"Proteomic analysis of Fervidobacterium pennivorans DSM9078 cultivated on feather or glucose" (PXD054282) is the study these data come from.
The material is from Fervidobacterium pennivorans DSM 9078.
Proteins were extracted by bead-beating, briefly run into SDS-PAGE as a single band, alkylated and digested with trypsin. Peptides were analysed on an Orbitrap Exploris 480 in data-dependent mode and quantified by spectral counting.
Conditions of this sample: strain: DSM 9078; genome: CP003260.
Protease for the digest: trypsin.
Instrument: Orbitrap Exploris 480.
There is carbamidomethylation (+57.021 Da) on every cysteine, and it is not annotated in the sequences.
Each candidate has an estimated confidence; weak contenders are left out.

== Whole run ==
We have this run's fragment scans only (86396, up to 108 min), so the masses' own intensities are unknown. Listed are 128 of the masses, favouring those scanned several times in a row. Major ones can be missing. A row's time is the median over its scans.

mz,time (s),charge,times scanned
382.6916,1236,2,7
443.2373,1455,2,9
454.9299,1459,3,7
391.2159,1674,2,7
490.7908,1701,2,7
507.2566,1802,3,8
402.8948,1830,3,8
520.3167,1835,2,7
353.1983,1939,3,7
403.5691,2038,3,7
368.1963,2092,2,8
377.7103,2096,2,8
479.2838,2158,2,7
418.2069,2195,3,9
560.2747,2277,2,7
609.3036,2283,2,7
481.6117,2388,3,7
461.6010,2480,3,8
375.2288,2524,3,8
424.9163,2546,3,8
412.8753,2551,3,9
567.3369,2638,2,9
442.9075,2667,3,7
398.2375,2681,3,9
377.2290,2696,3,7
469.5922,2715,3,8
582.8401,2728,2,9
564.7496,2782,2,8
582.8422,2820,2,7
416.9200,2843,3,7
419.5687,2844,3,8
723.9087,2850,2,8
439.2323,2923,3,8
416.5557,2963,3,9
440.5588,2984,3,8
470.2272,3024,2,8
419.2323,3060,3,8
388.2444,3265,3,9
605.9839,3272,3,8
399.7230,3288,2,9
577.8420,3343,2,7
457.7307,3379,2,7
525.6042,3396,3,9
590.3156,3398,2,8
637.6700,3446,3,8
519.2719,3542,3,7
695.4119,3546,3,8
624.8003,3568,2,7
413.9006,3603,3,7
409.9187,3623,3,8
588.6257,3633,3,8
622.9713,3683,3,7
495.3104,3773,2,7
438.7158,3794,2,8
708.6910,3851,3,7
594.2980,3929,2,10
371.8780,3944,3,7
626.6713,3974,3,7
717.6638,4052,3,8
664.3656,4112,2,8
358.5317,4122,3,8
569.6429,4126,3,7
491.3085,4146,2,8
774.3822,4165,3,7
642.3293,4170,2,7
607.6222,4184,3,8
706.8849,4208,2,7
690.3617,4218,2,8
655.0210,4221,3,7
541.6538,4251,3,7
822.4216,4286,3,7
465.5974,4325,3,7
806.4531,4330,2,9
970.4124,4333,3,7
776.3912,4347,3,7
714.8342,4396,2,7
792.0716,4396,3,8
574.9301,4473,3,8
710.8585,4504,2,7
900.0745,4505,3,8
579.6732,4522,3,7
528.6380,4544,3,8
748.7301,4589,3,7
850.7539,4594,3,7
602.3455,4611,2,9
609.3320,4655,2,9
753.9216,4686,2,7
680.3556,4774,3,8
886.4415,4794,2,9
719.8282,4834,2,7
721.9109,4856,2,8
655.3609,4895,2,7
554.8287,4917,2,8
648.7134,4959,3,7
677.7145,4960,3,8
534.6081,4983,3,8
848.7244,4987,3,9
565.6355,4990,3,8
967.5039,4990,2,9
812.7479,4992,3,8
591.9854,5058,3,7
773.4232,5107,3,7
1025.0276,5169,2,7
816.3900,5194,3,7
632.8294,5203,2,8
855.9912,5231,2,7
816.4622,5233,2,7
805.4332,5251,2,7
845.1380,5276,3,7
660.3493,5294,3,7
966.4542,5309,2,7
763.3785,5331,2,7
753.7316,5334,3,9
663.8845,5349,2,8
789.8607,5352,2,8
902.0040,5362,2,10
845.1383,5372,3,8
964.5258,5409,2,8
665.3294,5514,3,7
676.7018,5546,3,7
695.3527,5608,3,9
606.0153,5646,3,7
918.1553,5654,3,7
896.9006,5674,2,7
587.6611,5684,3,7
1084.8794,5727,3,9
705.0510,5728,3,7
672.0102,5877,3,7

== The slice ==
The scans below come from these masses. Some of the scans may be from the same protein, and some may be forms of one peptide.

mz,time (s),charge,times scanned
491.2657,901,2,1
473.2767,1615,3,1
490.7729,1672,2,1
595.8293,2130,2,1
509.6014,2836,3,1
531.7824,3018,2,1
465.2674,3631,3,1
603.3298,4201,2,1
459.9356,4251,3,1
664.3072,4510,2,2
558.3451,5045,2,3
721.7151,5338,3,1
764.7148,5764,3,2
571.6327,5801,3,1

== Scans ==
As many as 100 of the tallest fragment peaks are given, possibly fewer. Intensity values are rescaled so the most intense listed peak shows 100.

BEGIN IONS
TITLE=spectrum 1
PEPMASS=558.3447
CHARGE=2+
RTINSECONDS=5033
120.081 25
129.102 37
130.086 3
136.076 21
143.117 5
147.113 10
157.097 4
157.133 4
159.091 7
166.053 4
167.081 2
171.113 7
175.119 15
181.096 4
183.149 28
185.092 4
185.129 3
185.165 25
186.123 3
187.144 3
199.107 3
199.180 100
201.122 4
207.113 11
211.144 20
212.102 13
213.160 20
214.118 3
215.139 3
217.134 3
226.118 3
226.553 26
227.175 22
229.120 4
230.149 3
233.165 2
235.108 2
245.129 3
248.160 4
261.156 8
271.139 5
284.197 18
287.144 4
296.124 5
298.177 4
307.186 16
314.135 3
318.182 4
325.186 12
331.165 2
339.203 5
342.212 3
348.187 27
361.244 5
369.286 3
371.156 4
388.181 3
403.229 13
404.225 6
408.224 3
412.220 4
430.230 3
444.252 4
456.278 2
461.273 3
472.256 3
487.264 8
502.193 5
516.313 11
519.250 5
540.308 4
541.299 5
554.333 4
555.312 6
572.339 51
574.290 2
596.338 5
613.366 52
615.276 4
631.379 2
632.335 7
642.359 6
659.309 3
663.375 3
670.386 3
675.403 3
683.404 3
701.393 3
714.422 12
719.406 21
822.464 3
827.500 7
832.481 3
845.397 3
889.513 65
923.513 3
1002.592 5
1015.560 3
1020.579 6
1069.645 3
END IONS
Peak assignments: y1 +K (147.11); y2 +T (248.16); y3 +L (361.24); y5 +PN (572.34); y6 +F (719.41); y8 +GL (889.51); y9 +I (1002.59); b2 +LI (227.18); b3 +G (284.20); y1-H2O (129.10); y1-NH3 (130.09); y2-H2O (230.15); y5-H2O (554.33); y5-NH3 (555.31); y6-H2O (701.39); a2 (199.18); internal GLF (318.18); internal PNL (325.19); internal LFPN (472.26); imm F (120.08)
Suggested sequence: LIGLFPNLTK
Conf.: 99%
Another precursor seems to contribute: IVMPSEGMLTPIVER (3+), giving y1 (175.12); b2 (213.16); y3 (403.23); y4 (516.31); y5 (613.37); y7 (827.50); y9 (1015.56)

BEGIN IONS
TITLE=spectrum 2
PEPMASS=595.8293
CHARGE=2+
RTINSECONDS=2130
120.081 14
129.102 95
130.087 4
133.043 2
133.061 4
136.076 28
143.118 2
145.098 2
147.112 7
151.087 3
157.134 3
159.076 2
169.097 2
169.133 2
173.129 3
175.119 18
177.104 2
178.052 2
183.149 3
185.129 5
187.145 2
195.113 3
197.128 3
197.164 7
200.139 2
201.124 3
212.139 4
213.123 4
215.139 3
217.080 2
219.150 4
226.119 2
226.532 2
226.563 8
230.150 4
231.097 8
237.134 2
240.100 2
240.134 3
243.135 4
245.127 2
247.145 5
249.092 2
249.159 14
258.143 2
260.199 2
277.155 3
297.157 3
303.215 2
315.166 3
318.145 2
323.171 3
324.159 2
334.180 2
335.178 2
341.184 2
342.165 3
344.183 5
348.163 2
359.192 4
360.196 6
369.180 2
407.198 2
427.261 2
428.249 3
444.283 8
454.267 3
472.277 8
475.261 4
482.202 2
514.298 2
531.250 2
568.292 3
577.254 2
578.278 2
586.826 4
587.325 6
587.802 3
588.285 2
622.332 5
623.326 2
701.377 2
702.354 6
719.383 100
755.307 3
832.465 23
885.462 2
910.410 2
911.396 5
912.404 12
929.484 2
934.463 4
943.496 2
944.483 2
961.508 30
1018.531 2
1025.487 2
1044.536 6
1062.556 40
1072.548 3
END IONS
Peak assignments: y1 +R (175.12); y4 +ATQ (475.26); y5 +F (622.33); y6 +P (719.38); y6^2 (360.20); y7 +L (832.47); y8 +E (961.51); y9 +T (1062.56); b2 +KT (230.15); b3 +E (359.19); b4 +L (472.28); y6-H2O (701.38); y6-NH3 (702.35); y8-H2O (943.50); y8-NH3 (944.48); b2-H2O (212.14); b2-NH3 (213.12); b3-H2O (341.18); b3-NH3 (342.17); b4-H2O (454.27); a4 (444.28); precursor-H2O^2 (586.83); internal EL-CO (215.14); internal TE (231.10); internal EL (243.14); internal PF (245.13); internal TEL (344.18); imm F (120.08); precursor-H2O^2 isotope (587.33)
Suggested sequence: KTELPFATQR
Conf.: 99%

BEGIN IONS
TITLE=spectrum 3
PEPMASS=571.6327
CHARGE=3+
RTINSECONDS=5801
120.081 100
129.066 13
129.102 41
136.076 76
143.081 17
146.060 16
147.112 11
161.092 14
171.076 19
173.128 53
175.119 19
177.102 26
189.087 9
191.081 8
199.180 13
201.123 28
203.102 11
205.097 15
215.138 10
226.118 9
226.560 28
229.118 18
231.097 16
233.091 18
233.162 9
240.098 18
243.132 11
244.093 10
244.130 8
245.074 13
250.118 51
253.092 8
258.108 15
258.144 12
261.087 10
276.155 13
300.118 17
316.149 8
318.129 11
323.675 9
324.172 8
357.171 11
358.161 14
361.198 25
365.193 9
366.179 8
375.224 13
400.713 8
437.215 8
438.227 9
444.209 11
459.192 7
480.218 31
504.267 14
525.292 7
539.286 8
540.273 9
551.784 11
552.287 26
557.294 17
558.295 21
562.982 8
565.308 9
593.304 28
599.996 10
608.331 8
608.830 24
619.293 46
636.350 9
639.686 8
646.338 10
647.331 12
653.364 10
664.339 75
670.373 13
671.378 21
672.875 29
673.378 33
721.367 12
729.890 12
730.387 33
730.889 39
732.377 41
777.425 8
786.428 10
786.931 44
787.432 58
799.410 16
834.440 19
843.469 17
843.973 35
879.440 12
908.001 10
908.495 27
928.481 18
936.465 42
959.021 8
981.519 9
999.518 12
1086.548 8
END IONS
Peak assignments: y1 +K (147.11); y2 +E (276.16); y3 +V (375.22); y4 +E (504.27); y5 +D (619.29); y6 +L (732.38); y7 +F (879.44); y8 +G (936.47); b3 +NLH (365.19); b4 +D (480.22); b5 +I (593.30); b6 +A (664.34); b7 +I (777.43); b8 +G (834.44); b9 +F (981.52); y1-H2O (129.10); y2-H2O (258.14); y10-NH3^2 (552.29); y11-H2O^2 (608.33); y11-NH3^2 (608.83); b10-NH3^2 (539.29); a5 (565.31); a6 (636.35); internal LDE (358.16); internal LHD (366.18); internal HDIA (437.22); imm F (120.08)
Suggested sequence: NLHDIAIGFLDEVEK
Conf.: 99%

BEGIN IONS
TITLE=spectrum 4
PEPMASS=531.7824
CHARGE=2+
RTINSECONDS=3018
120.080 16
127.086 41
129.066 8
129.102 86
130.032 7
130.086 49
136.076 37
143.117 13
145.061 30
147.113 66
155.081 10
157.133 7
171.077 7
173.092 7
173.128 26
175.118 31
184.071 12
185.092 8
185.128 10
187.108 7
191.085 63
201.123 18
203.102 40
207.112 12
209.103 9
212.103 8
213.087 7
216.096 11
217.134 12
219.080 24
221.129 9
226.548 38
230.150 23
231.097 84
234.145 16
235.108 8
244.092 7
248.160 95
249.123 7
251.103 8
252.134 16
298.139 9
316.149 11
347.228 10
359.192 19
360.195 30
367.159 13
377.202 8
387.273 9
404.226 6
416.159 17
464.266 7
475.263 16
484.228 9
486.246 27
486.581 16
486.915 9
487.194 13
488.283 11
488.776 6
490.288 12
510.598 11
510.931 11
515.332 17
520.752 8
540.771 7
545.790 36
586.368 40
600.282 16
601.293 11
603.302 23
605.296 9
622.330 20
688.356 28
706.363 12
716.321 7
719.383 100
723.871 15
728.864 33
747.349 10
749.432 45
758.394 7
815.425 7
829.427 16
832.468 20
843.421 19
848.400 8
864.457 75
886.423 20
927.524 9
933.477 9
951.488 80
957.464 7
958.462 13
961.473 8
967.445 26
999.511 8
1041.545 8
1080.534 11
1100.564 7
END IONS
Compared with scan 2, this peptide measures about 128.09 Da lighter. The peaks in common include scan 2's y1, y4, y5, y6, y6^2 and y7. Moved by the same mass: scan 2's b3 to 231.10 (b2 here).
Peak assignments: y1 +R (175.12); y3 +TQ (404.23); y4 +A (475.26); y5 +F (622.33); y6 +P (719.38); y6^2 (360.20); y7 +L (832.47); b2 +TE (231.10); b2-H2O (213.09); a2 (203.10); imm F (120.08)
Suggested sequence: TELPFATQR
Conf.: 95%

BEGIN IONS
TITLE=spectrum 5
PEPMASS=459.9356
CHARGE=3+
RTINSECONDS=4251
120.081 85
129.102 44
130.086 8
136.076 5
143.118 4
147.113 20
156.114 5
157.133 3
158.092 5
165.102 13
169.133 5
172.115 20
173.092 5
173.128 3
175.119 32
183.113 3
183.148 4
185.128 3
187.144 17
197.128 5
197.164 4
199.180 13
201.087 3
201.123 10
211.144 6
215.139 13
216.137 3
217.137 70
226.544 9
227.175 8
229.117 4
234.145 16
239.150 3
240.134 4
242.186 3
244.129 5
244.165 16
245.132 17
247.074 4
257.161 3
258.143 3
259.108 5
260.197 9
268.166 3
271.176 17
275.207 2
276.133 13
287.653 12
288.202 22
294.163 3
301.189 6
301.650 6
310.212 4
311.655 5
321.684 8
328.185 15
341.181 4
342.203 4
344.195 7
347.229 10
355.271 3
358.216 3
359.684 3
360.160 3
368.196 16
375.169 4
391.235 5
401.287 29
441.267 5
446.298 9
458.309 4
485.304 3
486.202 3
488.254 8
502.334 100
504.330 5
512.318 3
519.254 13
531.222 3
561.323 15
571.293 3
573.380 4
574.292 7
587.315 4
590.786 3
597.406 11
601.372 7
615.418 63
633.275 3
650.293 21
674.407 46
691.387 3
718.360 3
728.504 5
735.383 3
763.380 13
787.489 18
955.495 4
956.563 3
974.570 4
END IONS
Peak assignments: y1 +R (175.12); y2 +I (288.20); y3 +I (401.29); y4 +T (502.33); y5 +L (615.42); y6 +I (728.50); y8 +DM (974.57); b2 +FQ (276.13); b4 +KD (519.25); b5 +M (650.29); b6 +I (763.38); y1-NH3 (158.09); y2-NH3 (271.18); y4-NH3 (485.30); y5-H2O (597.41); y8-H2O (956.56); b2-NH3 (259.11); b5-NH3 (633.28); a6 (735.38); internal DMI (360.16); internal KDM (375.17); internal KDMI (488.25); imm F (120.08)
Suggested sequence: FQKDMILTIIR
Conf.: 99%
Another precursor seems to contribute: MLIDVLSK (2+), giving y1 (147.11); y2 (234.15); b2 (245.13); y3 (347.23); b3 (358.22); y4 (446.30); y5 (561.32); y6 (674.41); y7 (787.49)

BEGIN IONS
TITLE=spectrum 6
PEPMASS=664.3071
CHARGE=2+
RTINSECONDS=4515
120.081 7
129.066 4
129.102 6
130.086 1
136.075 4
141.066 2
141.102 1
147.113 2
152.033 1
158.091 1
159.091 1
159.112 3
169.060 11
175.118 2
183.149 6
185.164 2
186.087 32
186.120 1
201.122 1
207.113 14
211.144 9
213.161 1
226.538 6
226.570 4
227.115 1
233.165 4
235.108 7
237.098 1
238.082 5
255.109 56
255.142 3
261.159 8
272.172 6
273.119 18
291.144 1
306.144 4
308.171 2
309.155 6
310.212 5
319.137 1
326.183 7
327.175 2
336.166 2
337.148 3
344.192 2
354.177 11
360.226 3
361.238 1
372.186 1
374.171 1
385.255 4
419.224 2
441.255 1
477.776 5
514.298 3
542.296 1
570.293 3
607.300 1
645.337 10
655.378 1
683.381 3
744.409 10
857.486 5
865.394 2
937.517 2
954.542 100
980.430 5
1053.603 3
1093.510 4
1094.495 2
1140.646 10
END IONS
Peak assignments: y1 +K (147.11); y3 +TI (361.24); y5 +MD (607.30); y7 +EE (865.39); y8 +D (980.43); y9 +L (1093.51); b2 +SF (235.11); y1-H2O (129.10); y1-NH3 (130.09); a2 (207.11); imm F (120.08)
Suggested sequence: SFLDEEMDTIK
Conf.: 90%
Another precursor seems to contribute: GQSVPLVMELPR (2+), giving y1 (175.12); b2 (186.09); y2 (272.17); b3 (273.12); b4 (372.19); y3 (385.26); y4 (514.30); y5 (645.34); y6 (744.41); y7 (857.49); y8 (954.54); y10 (1140.65)

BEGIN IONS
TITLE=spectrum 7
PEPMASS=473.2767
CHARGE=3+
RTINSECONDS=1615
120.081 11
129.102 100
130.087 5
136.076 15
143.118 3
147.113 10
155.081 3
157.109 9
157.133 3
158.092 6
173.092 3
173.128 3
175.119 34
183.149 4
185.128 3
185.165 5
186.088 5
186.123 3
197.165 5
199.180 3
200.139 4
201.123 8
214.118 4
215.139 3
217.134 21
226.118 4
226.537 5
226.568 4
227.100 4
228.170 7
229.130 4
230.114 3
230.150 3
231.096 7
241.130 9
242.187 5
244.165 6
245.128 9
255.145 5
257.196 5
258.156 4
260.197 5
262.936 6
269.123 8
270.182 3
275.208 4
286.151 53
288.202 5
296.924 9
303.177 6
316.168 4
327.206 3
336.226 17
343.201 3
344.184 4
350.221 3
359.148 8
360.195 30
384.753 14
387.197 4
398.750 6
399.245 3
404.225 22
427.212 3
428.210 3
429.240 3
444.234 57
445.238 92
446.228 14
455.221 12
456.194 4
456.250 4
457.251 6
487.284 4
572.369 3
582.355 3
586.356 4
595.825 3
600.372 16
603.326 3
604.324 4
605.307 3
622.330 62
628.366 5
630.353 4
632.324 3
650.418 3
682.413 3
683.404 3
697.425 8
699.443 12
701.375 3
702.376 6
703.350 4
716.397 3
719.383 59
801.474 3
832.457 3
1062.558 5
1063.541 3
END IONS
Relative to scan 2, the neutral mass is about 227.16 Da heavier. Shared peaks include that scan's y1, y5, y6, y6^2 and y9. Shifted by that mass: that scan's b3 to 586.36 (b5 here), b4 to 699.44 (b6 here).
Peak assignments: y1 +R (175.12); y2 +Q (303.18); y3 +T (404.23); y5 +FA (622.33); y6 +P (719.38); y6^2 (360.20); y9 +TEL (1062.56); y10^2 +K (595.83); b2 +VK (228.17); b5 +KTE (586.36); b6 +L (699.44); b6^2 (350.22); b7^2 +P (398.75); y1-H2O (157.11); y1-NH3 (158.09); y2-NH3 (286.15); y3-NH3 (387.20); y4-H2O (457.25); y4-H2O^2 (229.13); y5-H2O (604.32); y5-NH3 (605.31); y6-H2O (701.38); b6-NH3 (682.41); internal PFA (316.17); internal TEL (344.18); internal KKTE (487.28); imm F (120.08)
Suggested sequence: VKKTELPFATQR
Conf.: 98%

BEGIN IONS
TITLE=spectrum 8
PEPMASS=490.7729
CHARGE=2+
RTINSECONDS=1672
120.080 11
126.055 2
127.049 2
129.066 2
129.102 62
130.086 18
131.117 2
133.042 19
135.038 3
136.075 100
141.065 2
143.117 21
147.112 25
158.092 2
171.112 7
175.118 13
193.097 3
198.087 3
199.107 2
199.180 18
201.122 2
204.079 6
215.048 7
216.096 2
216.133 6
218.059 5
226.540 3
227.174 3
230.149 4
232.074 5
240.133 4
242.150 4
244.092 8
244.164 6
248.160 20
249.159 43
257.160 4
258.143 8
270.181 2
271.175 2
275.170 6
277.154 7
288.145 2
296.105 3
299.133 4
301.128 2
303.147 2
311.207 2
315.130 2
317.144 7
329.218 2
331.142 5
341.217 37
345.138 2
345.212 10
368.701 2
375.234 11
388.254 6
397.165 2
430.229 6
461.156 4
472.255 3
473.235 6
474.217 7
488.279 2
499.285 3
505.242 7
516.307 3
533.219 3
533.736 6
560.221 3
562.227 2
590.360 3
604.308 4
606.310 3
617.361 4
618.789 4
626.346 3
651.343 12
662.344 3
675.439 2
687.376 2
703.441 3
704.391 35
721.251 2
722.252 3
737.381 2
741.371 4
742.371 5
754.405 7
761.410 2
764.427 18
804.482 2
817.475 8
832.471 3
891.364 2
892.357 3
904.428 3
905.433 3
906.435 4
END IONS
Peak assignments: y1 +K (147.11); y2 +Q (275.17); y3 +L (388.25); y4 +Q (516.31); y5 +T (617.36); y6 +S (704.39); y7 +L (817.48); b2 +YL (277.15); y1-H2O (129.10); y1-NH3 (130.09); y2-H2O (257.16); y2-NH3 (258.14); y4-NH3 (499.29); a2 (249.16); internal STQ-H2O (299.13); internal STQ (317.14); internal LSTQ (430.23); imm Y (136.08)
Suggested sequence: YLSTQLQK
Conf.: 99%
Another precursor seems to contribute: ACGICYHVCPTK (3+), giving b2 (232.07); y2 (248.16); y3 (345.21); y4 (505.24); y5 (604.31); y6 (741.37); y7 (904.43)

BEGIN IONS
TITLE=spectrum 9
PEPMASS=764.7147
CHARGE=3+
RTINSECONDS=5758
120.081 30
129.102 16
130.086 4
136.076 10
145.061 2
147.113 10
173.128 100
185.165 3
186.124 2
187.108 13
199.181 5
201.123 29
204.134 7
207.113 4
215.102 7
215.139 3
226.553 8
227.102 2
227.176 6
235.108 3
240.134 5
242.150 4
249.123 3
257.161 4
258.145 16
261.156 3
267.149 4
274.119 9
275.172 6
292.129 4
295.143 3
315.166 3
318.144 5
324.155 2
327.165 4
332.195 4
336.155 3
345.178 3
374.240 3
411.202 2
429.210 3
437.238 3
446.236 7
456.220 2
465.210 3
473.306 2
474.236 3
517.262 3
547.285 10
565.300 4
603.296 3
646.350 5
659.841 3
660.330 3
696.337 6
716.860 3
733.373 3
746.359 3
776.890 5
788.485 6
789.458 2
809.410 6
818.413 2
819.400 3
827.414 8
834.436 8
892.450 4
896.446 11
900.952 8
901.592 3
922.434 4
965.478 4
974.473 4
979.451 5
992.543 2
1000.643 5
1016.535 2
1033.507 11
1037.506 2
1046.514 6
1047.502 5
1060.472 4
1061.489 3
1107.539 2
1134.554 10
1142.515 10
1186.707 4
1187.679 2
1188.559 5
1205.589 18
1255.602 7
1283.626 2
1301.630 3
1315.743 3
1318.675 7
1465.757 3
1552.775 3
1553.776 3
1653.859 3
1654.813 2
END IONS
Peak assignments: y1 +K (147.11); y2 +G (204.13); y3 +Q (332.20); y4 +N (446.24); y5 +T (547.29); y6 +V (646.35); y7 +Y (809.41); y8 +S (896.45); y9 +H (1033.51); y9^2 (517.26); y10 +T (1134.55); y11 +A (1205.59); y11^2 (603.30); y12 +I (1318.68); y12^2 (659.84); y13 +F (1465.76); y13^2 (733.37); y14 +S (1552.78); y14^2 (776.89); y15^2 +T (827.41); y16^2 +F (900.95); y19^2 +GSF (1046.51); b2 +SL (201.12); b3 +G (258.15); b4 +S (345.18); b9 (974.47); y1-H2O (129.10); y1-NH3 (130.09); y2-H2O (186.12); y2-NH3 (187.11); y3-NH3 (315.17); y4-NH3 (429.21); y11-NH3 (1188.56); y15-H2O^2 (818.41); y17-H2O^2 (965.48); y19-H2O^2 (1037.51); b3-H2O (240.13); b4-H2O (327.17); b5-H2O (474.24); a2 (173.13); internal GS (145.06); internal SF-CO (207.11); internal SF (235.11); internal FT (249.12); internal FF-CO (267.15); internal GSF-H2O (274.12); internal GSF (292.13); internal FF (295.14); internal FTS-H2O (318.14); internal FTS (336.16); imm F (120.08); imm Y (136.08); y14 isotope (1553.78)
Suggested sequence: SLGSFFTSFIATHSYVTNQGK
Conf.: 99%

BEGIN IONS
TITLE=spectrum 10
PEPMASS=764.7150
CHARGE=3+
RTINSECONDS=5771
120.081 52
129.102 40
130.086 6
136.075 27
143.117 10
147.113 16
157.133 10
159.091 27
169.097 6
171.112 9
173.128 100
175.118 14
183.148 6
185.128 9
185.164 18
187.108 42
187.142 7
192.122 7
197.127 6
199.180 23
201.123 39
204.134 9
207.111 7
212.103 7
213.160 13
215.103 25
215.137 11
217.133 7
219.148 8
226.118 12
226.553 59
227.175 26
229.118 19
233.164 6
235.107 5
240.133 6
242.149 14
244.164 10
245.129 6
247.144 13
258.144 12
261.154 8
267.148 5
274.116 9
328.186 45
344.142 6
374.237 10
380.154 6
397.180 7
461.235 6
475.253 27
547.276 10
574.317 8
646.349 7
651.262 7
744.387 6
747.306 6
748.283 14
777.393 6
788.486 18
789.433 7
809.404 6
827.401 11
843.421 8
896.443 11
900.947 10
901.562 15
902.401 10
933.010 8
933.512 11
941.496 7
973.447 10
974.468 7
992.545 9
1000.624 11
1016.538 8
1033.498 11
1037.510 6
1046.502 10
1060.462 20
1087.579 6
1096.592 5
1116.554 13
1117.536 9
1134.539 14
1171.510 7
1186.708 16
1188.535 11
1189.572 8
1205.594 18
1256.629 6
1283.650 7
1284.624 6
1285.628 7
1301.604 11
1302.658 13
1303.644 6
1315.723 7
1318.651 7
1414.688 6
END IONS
Same precursor as scan 9 and at about the same time. The peaks in common include that scan's y7, y8, y9, y10, y11, y12, y16^2 and y19^2.
Peak assignments: y1 +K (147.11); y2 +G (204.13); y5 +TNQ (547.28); y6 +V (646.35); y7 +Y (809.40); y8 +S (896.44); y9 +H (1033.50); y10 +T (1134.54); y11 +A (1205.59); y12 +I (1318.65); y16^2 (900.95); y19^2 +GSF (1046.50); b2 +SL (201.12); b3 +G (258.14); b8 (827.40); b9 +F (974.47); y1-H2O (129.10); y1-NH3 (130.09); y2-NH3 (187.11); y10-H2O (1116.55); y10-NH3 (1117.54); y19-H2O^2 (1037.51); b3-H2O (240.13); a2 (173.13); internal ATHS (397.18); imm F (120.08); imm Y (136.08)
Suggested sequence: SLGSFFTSFIATHSYVTNQGK
Conf.: 99%

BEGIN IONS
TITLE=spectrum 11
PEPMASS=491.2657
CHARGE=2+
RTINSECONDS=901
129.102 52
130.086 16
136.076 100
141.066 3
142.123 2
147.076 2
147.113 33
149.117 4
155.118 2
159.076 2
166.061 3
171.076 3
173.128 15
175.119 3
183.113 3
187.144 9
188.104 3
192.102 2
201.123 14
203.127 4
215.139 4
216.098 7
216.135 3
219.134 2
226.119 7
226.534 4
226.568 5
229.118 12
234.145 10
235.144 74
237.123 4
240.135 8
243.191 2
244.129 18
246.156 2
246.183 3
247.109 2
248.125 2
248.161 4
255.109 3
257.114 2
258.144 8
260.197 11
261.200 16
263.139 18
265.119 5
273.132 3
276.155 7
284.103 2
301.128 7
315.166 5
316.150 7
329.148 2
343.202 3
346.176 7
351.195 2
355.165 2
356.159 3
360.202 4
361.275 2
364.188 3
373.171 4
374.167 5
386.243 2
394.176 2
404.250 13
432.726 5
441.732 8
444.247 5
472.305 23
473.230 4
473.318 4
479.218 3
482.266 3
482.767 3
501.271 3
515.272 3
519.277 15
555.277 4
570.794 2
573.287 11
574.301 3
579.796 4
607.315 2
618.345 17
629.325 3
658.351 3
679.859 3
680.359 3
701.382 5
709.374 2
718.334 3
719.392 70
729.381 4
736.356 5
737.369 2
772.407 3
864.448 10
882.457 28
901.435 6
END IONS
Peak assignments: y1 +K (147.11); y2 +E (276.16); y3 +K (404.25); y4 +D (519.28); y5 +V (618.35); y6 +T (719.39); y6^2 (360.20); y7 +Y (882.46); y7^2 (441.73); b2 +VY (263.14); b3 +T (364.19); y1-H2O (129.10); y1-NH3 (130.09); y2-H2O (258.14); y3-H2O (386.24); y4-H2O (501.27); y6-H2O (701.38); y6-H2O^2 (351.20); y7-H2O (864.45); y7-H2O^2 (432.73); b3-H2O (346.18); a2 (235.14); internal TV-CO (173.13); internal TV-H2O (183.11); internal TV (201.12); internal DK-CO (216.14); internal YT-CO (237.12); internal DK (244.13); internal YT-H2O (247.11); internal YT (265.12); internal TVD (316.15); internal DKE (373.17); internal TVDK (444.25); imm Y (136.08)
Suggested sequence: VYTVDKEK
Conf.: 99%

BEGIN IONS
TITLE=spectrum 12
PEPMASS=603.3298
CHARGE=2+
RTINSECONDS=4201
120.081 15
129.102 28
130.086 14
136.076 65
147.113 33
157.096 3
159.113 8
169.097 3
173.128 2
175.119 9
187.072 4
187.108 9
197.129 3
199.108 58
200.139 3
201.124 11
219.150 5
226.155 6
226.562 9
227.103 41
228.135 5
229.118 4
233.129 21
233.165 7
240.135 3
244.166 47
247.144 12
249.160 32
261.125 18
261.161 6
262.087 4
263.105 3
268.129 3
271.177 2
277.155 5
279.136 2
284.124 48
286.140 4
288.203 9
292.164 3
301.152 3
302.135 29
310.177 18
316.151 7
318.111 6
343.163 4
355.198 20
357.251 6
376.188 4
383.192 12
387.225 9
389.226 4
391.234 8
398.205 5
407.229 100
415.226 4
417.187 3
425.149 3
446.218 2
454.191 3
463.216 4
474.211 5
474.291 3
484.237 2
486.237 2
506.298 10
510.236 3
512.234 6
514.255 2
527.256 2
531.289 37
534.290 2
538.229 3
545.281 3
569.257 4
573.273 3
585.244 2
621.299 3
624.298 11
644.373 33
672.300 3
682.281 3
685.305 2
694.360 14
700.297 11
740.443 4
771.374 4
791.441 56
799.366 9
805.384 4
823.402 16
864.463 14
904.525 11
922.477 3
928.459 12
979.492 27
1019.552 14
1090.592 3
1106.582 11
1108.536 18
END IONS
Peak assignments: y1 +R (175.12); y2 +L (288.20); y5 +GGE (531.29); y6 +I (644.37); y7 +F (791.44); y8 +I (904.53); y9 +D (1019.55); y10 +S (1106.58); b2 +VS (187.11); b3 +D (302.14); y2-NH3 (271.18); y10-NH3^2 (545.28); b2-H2O (169.10); b3-H2O (284.12); a2 (159.11); internal IGG (228.14); internal SDI (316.15); internal DIF (376.19); internal SDIF (463.22); imm F (120.08)
Suggested sequence: VSDIFIGGELR
Conf.: 99%

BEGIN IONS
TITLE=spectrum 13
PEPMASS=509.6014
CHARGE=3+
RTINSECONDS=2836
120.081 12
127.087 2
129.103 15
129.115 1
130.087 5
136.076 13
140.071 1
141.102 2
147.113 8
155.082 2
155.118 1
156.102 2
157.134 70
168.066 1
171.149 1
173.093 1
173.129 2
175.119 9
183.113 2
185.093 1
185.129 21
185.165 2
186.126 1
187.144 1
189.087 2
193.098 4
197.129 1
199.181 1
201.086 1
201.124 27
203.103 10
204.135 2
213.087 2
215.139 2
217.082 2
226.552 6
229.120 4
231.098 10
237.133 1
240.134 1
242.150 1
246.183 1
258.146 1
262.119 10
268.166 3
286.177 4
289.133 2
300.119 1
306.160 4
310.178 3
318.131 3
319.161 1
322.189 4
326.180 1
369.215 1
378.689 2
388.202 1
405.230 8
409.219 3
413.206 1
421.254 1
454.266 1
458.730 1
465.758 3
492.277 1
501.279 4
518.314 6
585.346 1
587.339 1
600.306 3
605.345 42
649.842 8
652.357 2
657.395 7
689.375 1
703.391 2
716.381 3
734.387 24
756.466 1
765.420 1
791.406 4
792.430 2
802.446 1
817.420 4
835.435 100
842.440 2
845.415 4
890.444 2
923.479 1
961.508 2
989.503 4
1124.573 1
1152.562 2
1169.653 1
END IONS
Peak assignments: y1 +K (147.11); y2 +Y (310.18); y9^2 (600.31); y10^2 +V (649.84); b2 +DI (229.12); y1-H2O (129.10); y1-NH3 (130.09); a2 (201.12); imm F (120.08); imm R (129.12); imm Y (136.08)
Suggested sequence: DIVVQREETFYK
Conf.: 40%
Other candidates: none of these [60%]

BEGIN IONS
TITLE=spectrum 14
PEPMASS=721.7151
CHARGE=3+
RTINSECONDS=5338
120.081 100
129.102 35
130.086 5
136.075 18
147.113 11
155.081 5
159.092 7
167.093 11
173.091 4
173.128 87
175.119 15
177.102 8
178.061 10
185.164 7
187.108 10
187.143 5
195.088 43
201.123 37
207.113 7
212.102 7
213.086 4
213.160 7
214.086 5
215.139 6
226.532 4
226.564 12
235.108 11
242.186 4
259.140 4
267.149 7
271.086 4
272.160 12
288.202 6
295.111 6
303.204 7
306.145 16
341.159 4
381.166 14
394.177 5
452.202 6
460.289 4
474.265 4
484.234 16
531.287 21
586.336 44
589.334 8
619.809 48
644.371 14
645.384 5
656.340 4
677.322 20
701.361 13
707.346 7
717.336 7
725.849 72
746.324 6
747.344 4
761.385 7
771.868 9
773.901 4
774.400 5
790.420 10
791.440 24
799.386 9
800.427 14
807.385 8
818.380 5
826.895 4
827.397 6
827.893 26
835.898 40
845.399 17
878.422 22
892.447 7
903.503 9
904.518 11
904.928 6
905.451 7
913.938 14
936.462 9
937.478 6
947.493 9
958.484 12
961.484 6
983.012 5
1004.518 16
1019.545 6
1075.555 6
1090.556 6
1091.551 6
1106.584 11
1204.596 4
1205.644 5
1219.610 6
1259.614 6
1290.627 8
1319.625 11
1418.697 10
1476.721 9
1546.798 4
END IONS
Against scan 12, the neutral mass is about 957.48 Da heavier. The peaks in common include scan 12's y1, y2, y5, y6, y7, y8, y9 and y10. Shifted by that mass: scan 12's b3 to 1259.61 (b12 here).
Peak assignments: y1 +R (175.12); y2 +L (288.20); y4 +GE (474.27); y5 +G (531.29); y6 +I (644.37); y7 +F (791.44); y8 +I (904.52); y9 +D (1019.55); y10 +S (1106.58); y11 +V (1205.64); b7 (746.32); b8 +V (845.40); b9 +L (958.48); b12 +VSD (1259.61); b8-H2O (827.40); imm F (120.08)
Suggested sequence: DGSEKTQVLVSDIFIGGELR
Conf.: 99%
Another precursor seems to contribute: SIAYAIKVDEAGFVDPWGVK (3+), giving y1 (147.11); b2 (201.12); b3 (272.16); y3 (303.20); y5 (586.34); y6 (701.36); y7 (800.43); y8 (947.49); y9 (1004.52); y10 (1075.56); y11 (1204.60); y12 (1319.63); y13 (1418.70)

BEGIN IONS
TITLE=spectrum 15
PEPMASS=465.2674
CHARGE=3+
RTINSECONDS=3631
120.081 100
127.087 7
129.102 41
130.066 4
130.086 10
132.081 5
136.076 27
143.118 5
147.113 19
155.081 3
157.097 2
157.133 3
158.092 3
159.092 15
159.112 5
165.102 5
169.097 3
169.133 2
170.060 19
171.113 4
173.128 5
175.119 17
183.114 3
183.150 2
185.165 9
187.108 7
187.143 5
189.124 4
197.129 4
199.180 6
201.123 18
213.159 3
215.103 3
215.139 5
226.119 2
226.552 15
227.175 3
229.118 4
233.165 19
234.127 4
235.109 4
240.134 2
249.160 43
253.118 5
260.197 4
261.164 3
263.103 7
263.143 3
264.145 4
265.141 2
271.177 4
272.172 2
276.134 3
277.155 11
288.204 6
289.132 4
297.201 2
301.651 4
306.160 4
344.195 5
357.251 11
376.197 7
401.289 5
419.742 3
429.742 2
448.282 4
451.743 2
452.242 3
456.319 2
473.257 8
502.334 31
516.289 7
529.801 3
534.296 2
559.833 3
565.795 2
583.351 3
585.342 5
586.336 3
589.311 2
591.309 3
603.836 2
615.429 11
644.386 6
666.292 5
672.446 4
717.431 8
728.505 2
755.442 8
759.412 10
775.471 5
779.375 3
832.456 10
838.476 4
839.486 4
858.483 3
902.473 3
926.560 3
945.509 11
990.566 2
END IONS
Compared with scan 5, this peptide measures about 16.00 Da heavier. Recurring here: that scan's b2, y1, y2, y3, y4 and y6. Shifted by that mass: scan 5's b5 to 666.29, b6 to 779.38, y8 to 990.57.
Peak assignments: y1 +R (175.12); y2 +I (288.20); y3 +I (401.29); y4 +T (502.33); y6 +IL (728.51); y8 +DM[Oxidation] (990.57); y9^2 +K (559.83); b2 +FQ (276.13); b5 +KDM[Oxidation] (666.29); b6 +I (779.38); y1-NH3 (158.09); y2-NH3 (271.18); imm F (120.08)
Suggested sequence: FQKDM[Oxidation]ILTIIR
Conf.: 99%
Another precursor seems to contribute: VDFNVPLK (2+), giving y1 (147.11); b2 (215.10); y2 (260.20); y3 (357.25); y4 (456.32); y6 (717.43); y7 (832.46)

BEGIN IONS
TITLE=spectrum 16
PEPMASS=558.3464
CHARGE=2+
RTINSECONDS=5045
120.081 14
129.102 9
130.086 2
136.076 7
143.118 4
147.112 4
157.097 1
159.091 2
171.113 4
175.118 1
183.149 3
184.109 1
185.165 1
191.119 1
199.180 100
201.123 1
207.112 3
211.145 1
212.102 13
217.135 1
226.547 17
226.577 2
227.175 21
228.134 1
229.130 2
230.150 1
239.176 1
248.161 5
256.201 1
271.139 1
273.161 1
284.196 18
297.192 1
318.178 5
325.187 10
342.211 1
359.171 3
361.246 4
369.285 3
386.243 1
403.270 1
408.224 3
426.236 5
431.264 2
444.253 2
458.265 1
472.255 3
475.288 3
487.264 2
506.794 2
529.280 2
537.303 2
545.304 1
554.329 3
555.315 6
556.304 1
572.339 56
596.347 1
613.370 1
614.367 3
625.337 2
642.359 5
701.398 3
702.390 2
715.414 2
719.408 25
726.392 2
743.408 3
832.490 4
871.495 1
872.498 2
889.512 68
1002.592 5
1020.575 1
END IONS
The same precursor as scan 1 and at about the same time. The peaks in common include scan 1's b3, y1, y2, y3, y5, y6, y8 and y9.
Peak assignments: y1 +K (147.11); y2 +T (248.16); y3 +L (361.25); y4 +N (475.29); y5 +P (572.34); y6 +F (719.41); y7 +L (832.49); y8 +G (889.51); y9 +I (1002.59); b2 +LI (227.18); b3 +G (284.20); y1-H2O (129.10); y1-NH3 (130.09); y2-H2O (230.15); y4-NH3 (458.27); y5-H2O (554.33); y5-NH3 (555.32); y6-H2O (701.40); y8-H2O (871.50); a2 (199.18); a3 (256.20); internal IG-CO (143.12); internal IG (171.11); internal PN-CO (184.11); internal PN (212.10); internal NL (228.13); internal GLF (318.18); internal PNL (325.19); internal FPN (359.17); internal PNLT (426.24); internal IGLF (431.26); internal LFPN (472.26); imm F (120.08)
Suggested sequence: LIGLFPNLTK
Conf.: 99%

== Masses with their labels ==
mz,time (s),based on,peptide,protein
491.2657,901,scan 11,VYTVDKEK,Domain HDIG-containing protein (H9UDS3)
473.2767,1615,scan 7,VKKTELPFATQR,Domain HDIG-containing protein (H9UDS3)
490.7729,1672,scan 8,YLSTQLQK,Domain HDIG-containing protein (H9UDS3)
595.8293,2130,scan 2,KTELPFATQR,Domain HDIG-containing protein (H9UDS3)
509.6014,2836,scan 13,DIVVQREETFYK (only a guess),"Domain HDIG-containing protein (H9UDS3), if the peptide is right"
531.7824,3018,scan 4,TELPFATQR,Domain HDIG-containing protein (H9UDS3)
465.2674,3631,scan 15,FQKDM[Oxidation]ILTIIR,Domain HDIG-containing protein (H9UDS3)
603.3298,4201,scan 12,VSDIFIGGELR,Domain HDIG-containing protein (H9UDS3)
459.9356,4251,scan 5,FQKDMILTIIR,Domain HDIG-containing protein (H9UDS3)
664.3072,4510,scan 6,SFLDEEMDTIK,Domain HDIG-containing protein (H9UDS3)
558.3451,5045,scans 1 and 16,LIGLFPNLTK,Domain HDIG-containing protein (H9UDS3)
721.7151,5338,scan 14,DGSEKTQVLVSDIFIGGELR,Domain HDIG-containing protein (H9UDS3)
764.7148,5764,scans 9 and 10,SLGSFFTSFIATHSYVTNQGK,Domain HDIG-containing protein (H9UDS3)
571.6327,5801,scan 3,NLHDIAIGFLDEVEK,Domain HDIG-containing protein (H9UDS3)

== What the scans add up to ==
- Scans 1, 2, 3, 4, 5, 6, 7, 8, 9, 10, 11, 12, 14, 15 and 16: 12 peptides of Domain HDIG-containing protein (Ferpe_1607, H9UDS3). These scans cover residues 34-41, 63-77, 105-154 and 164-206 of its 382 residues. Scan 13 may belong here too.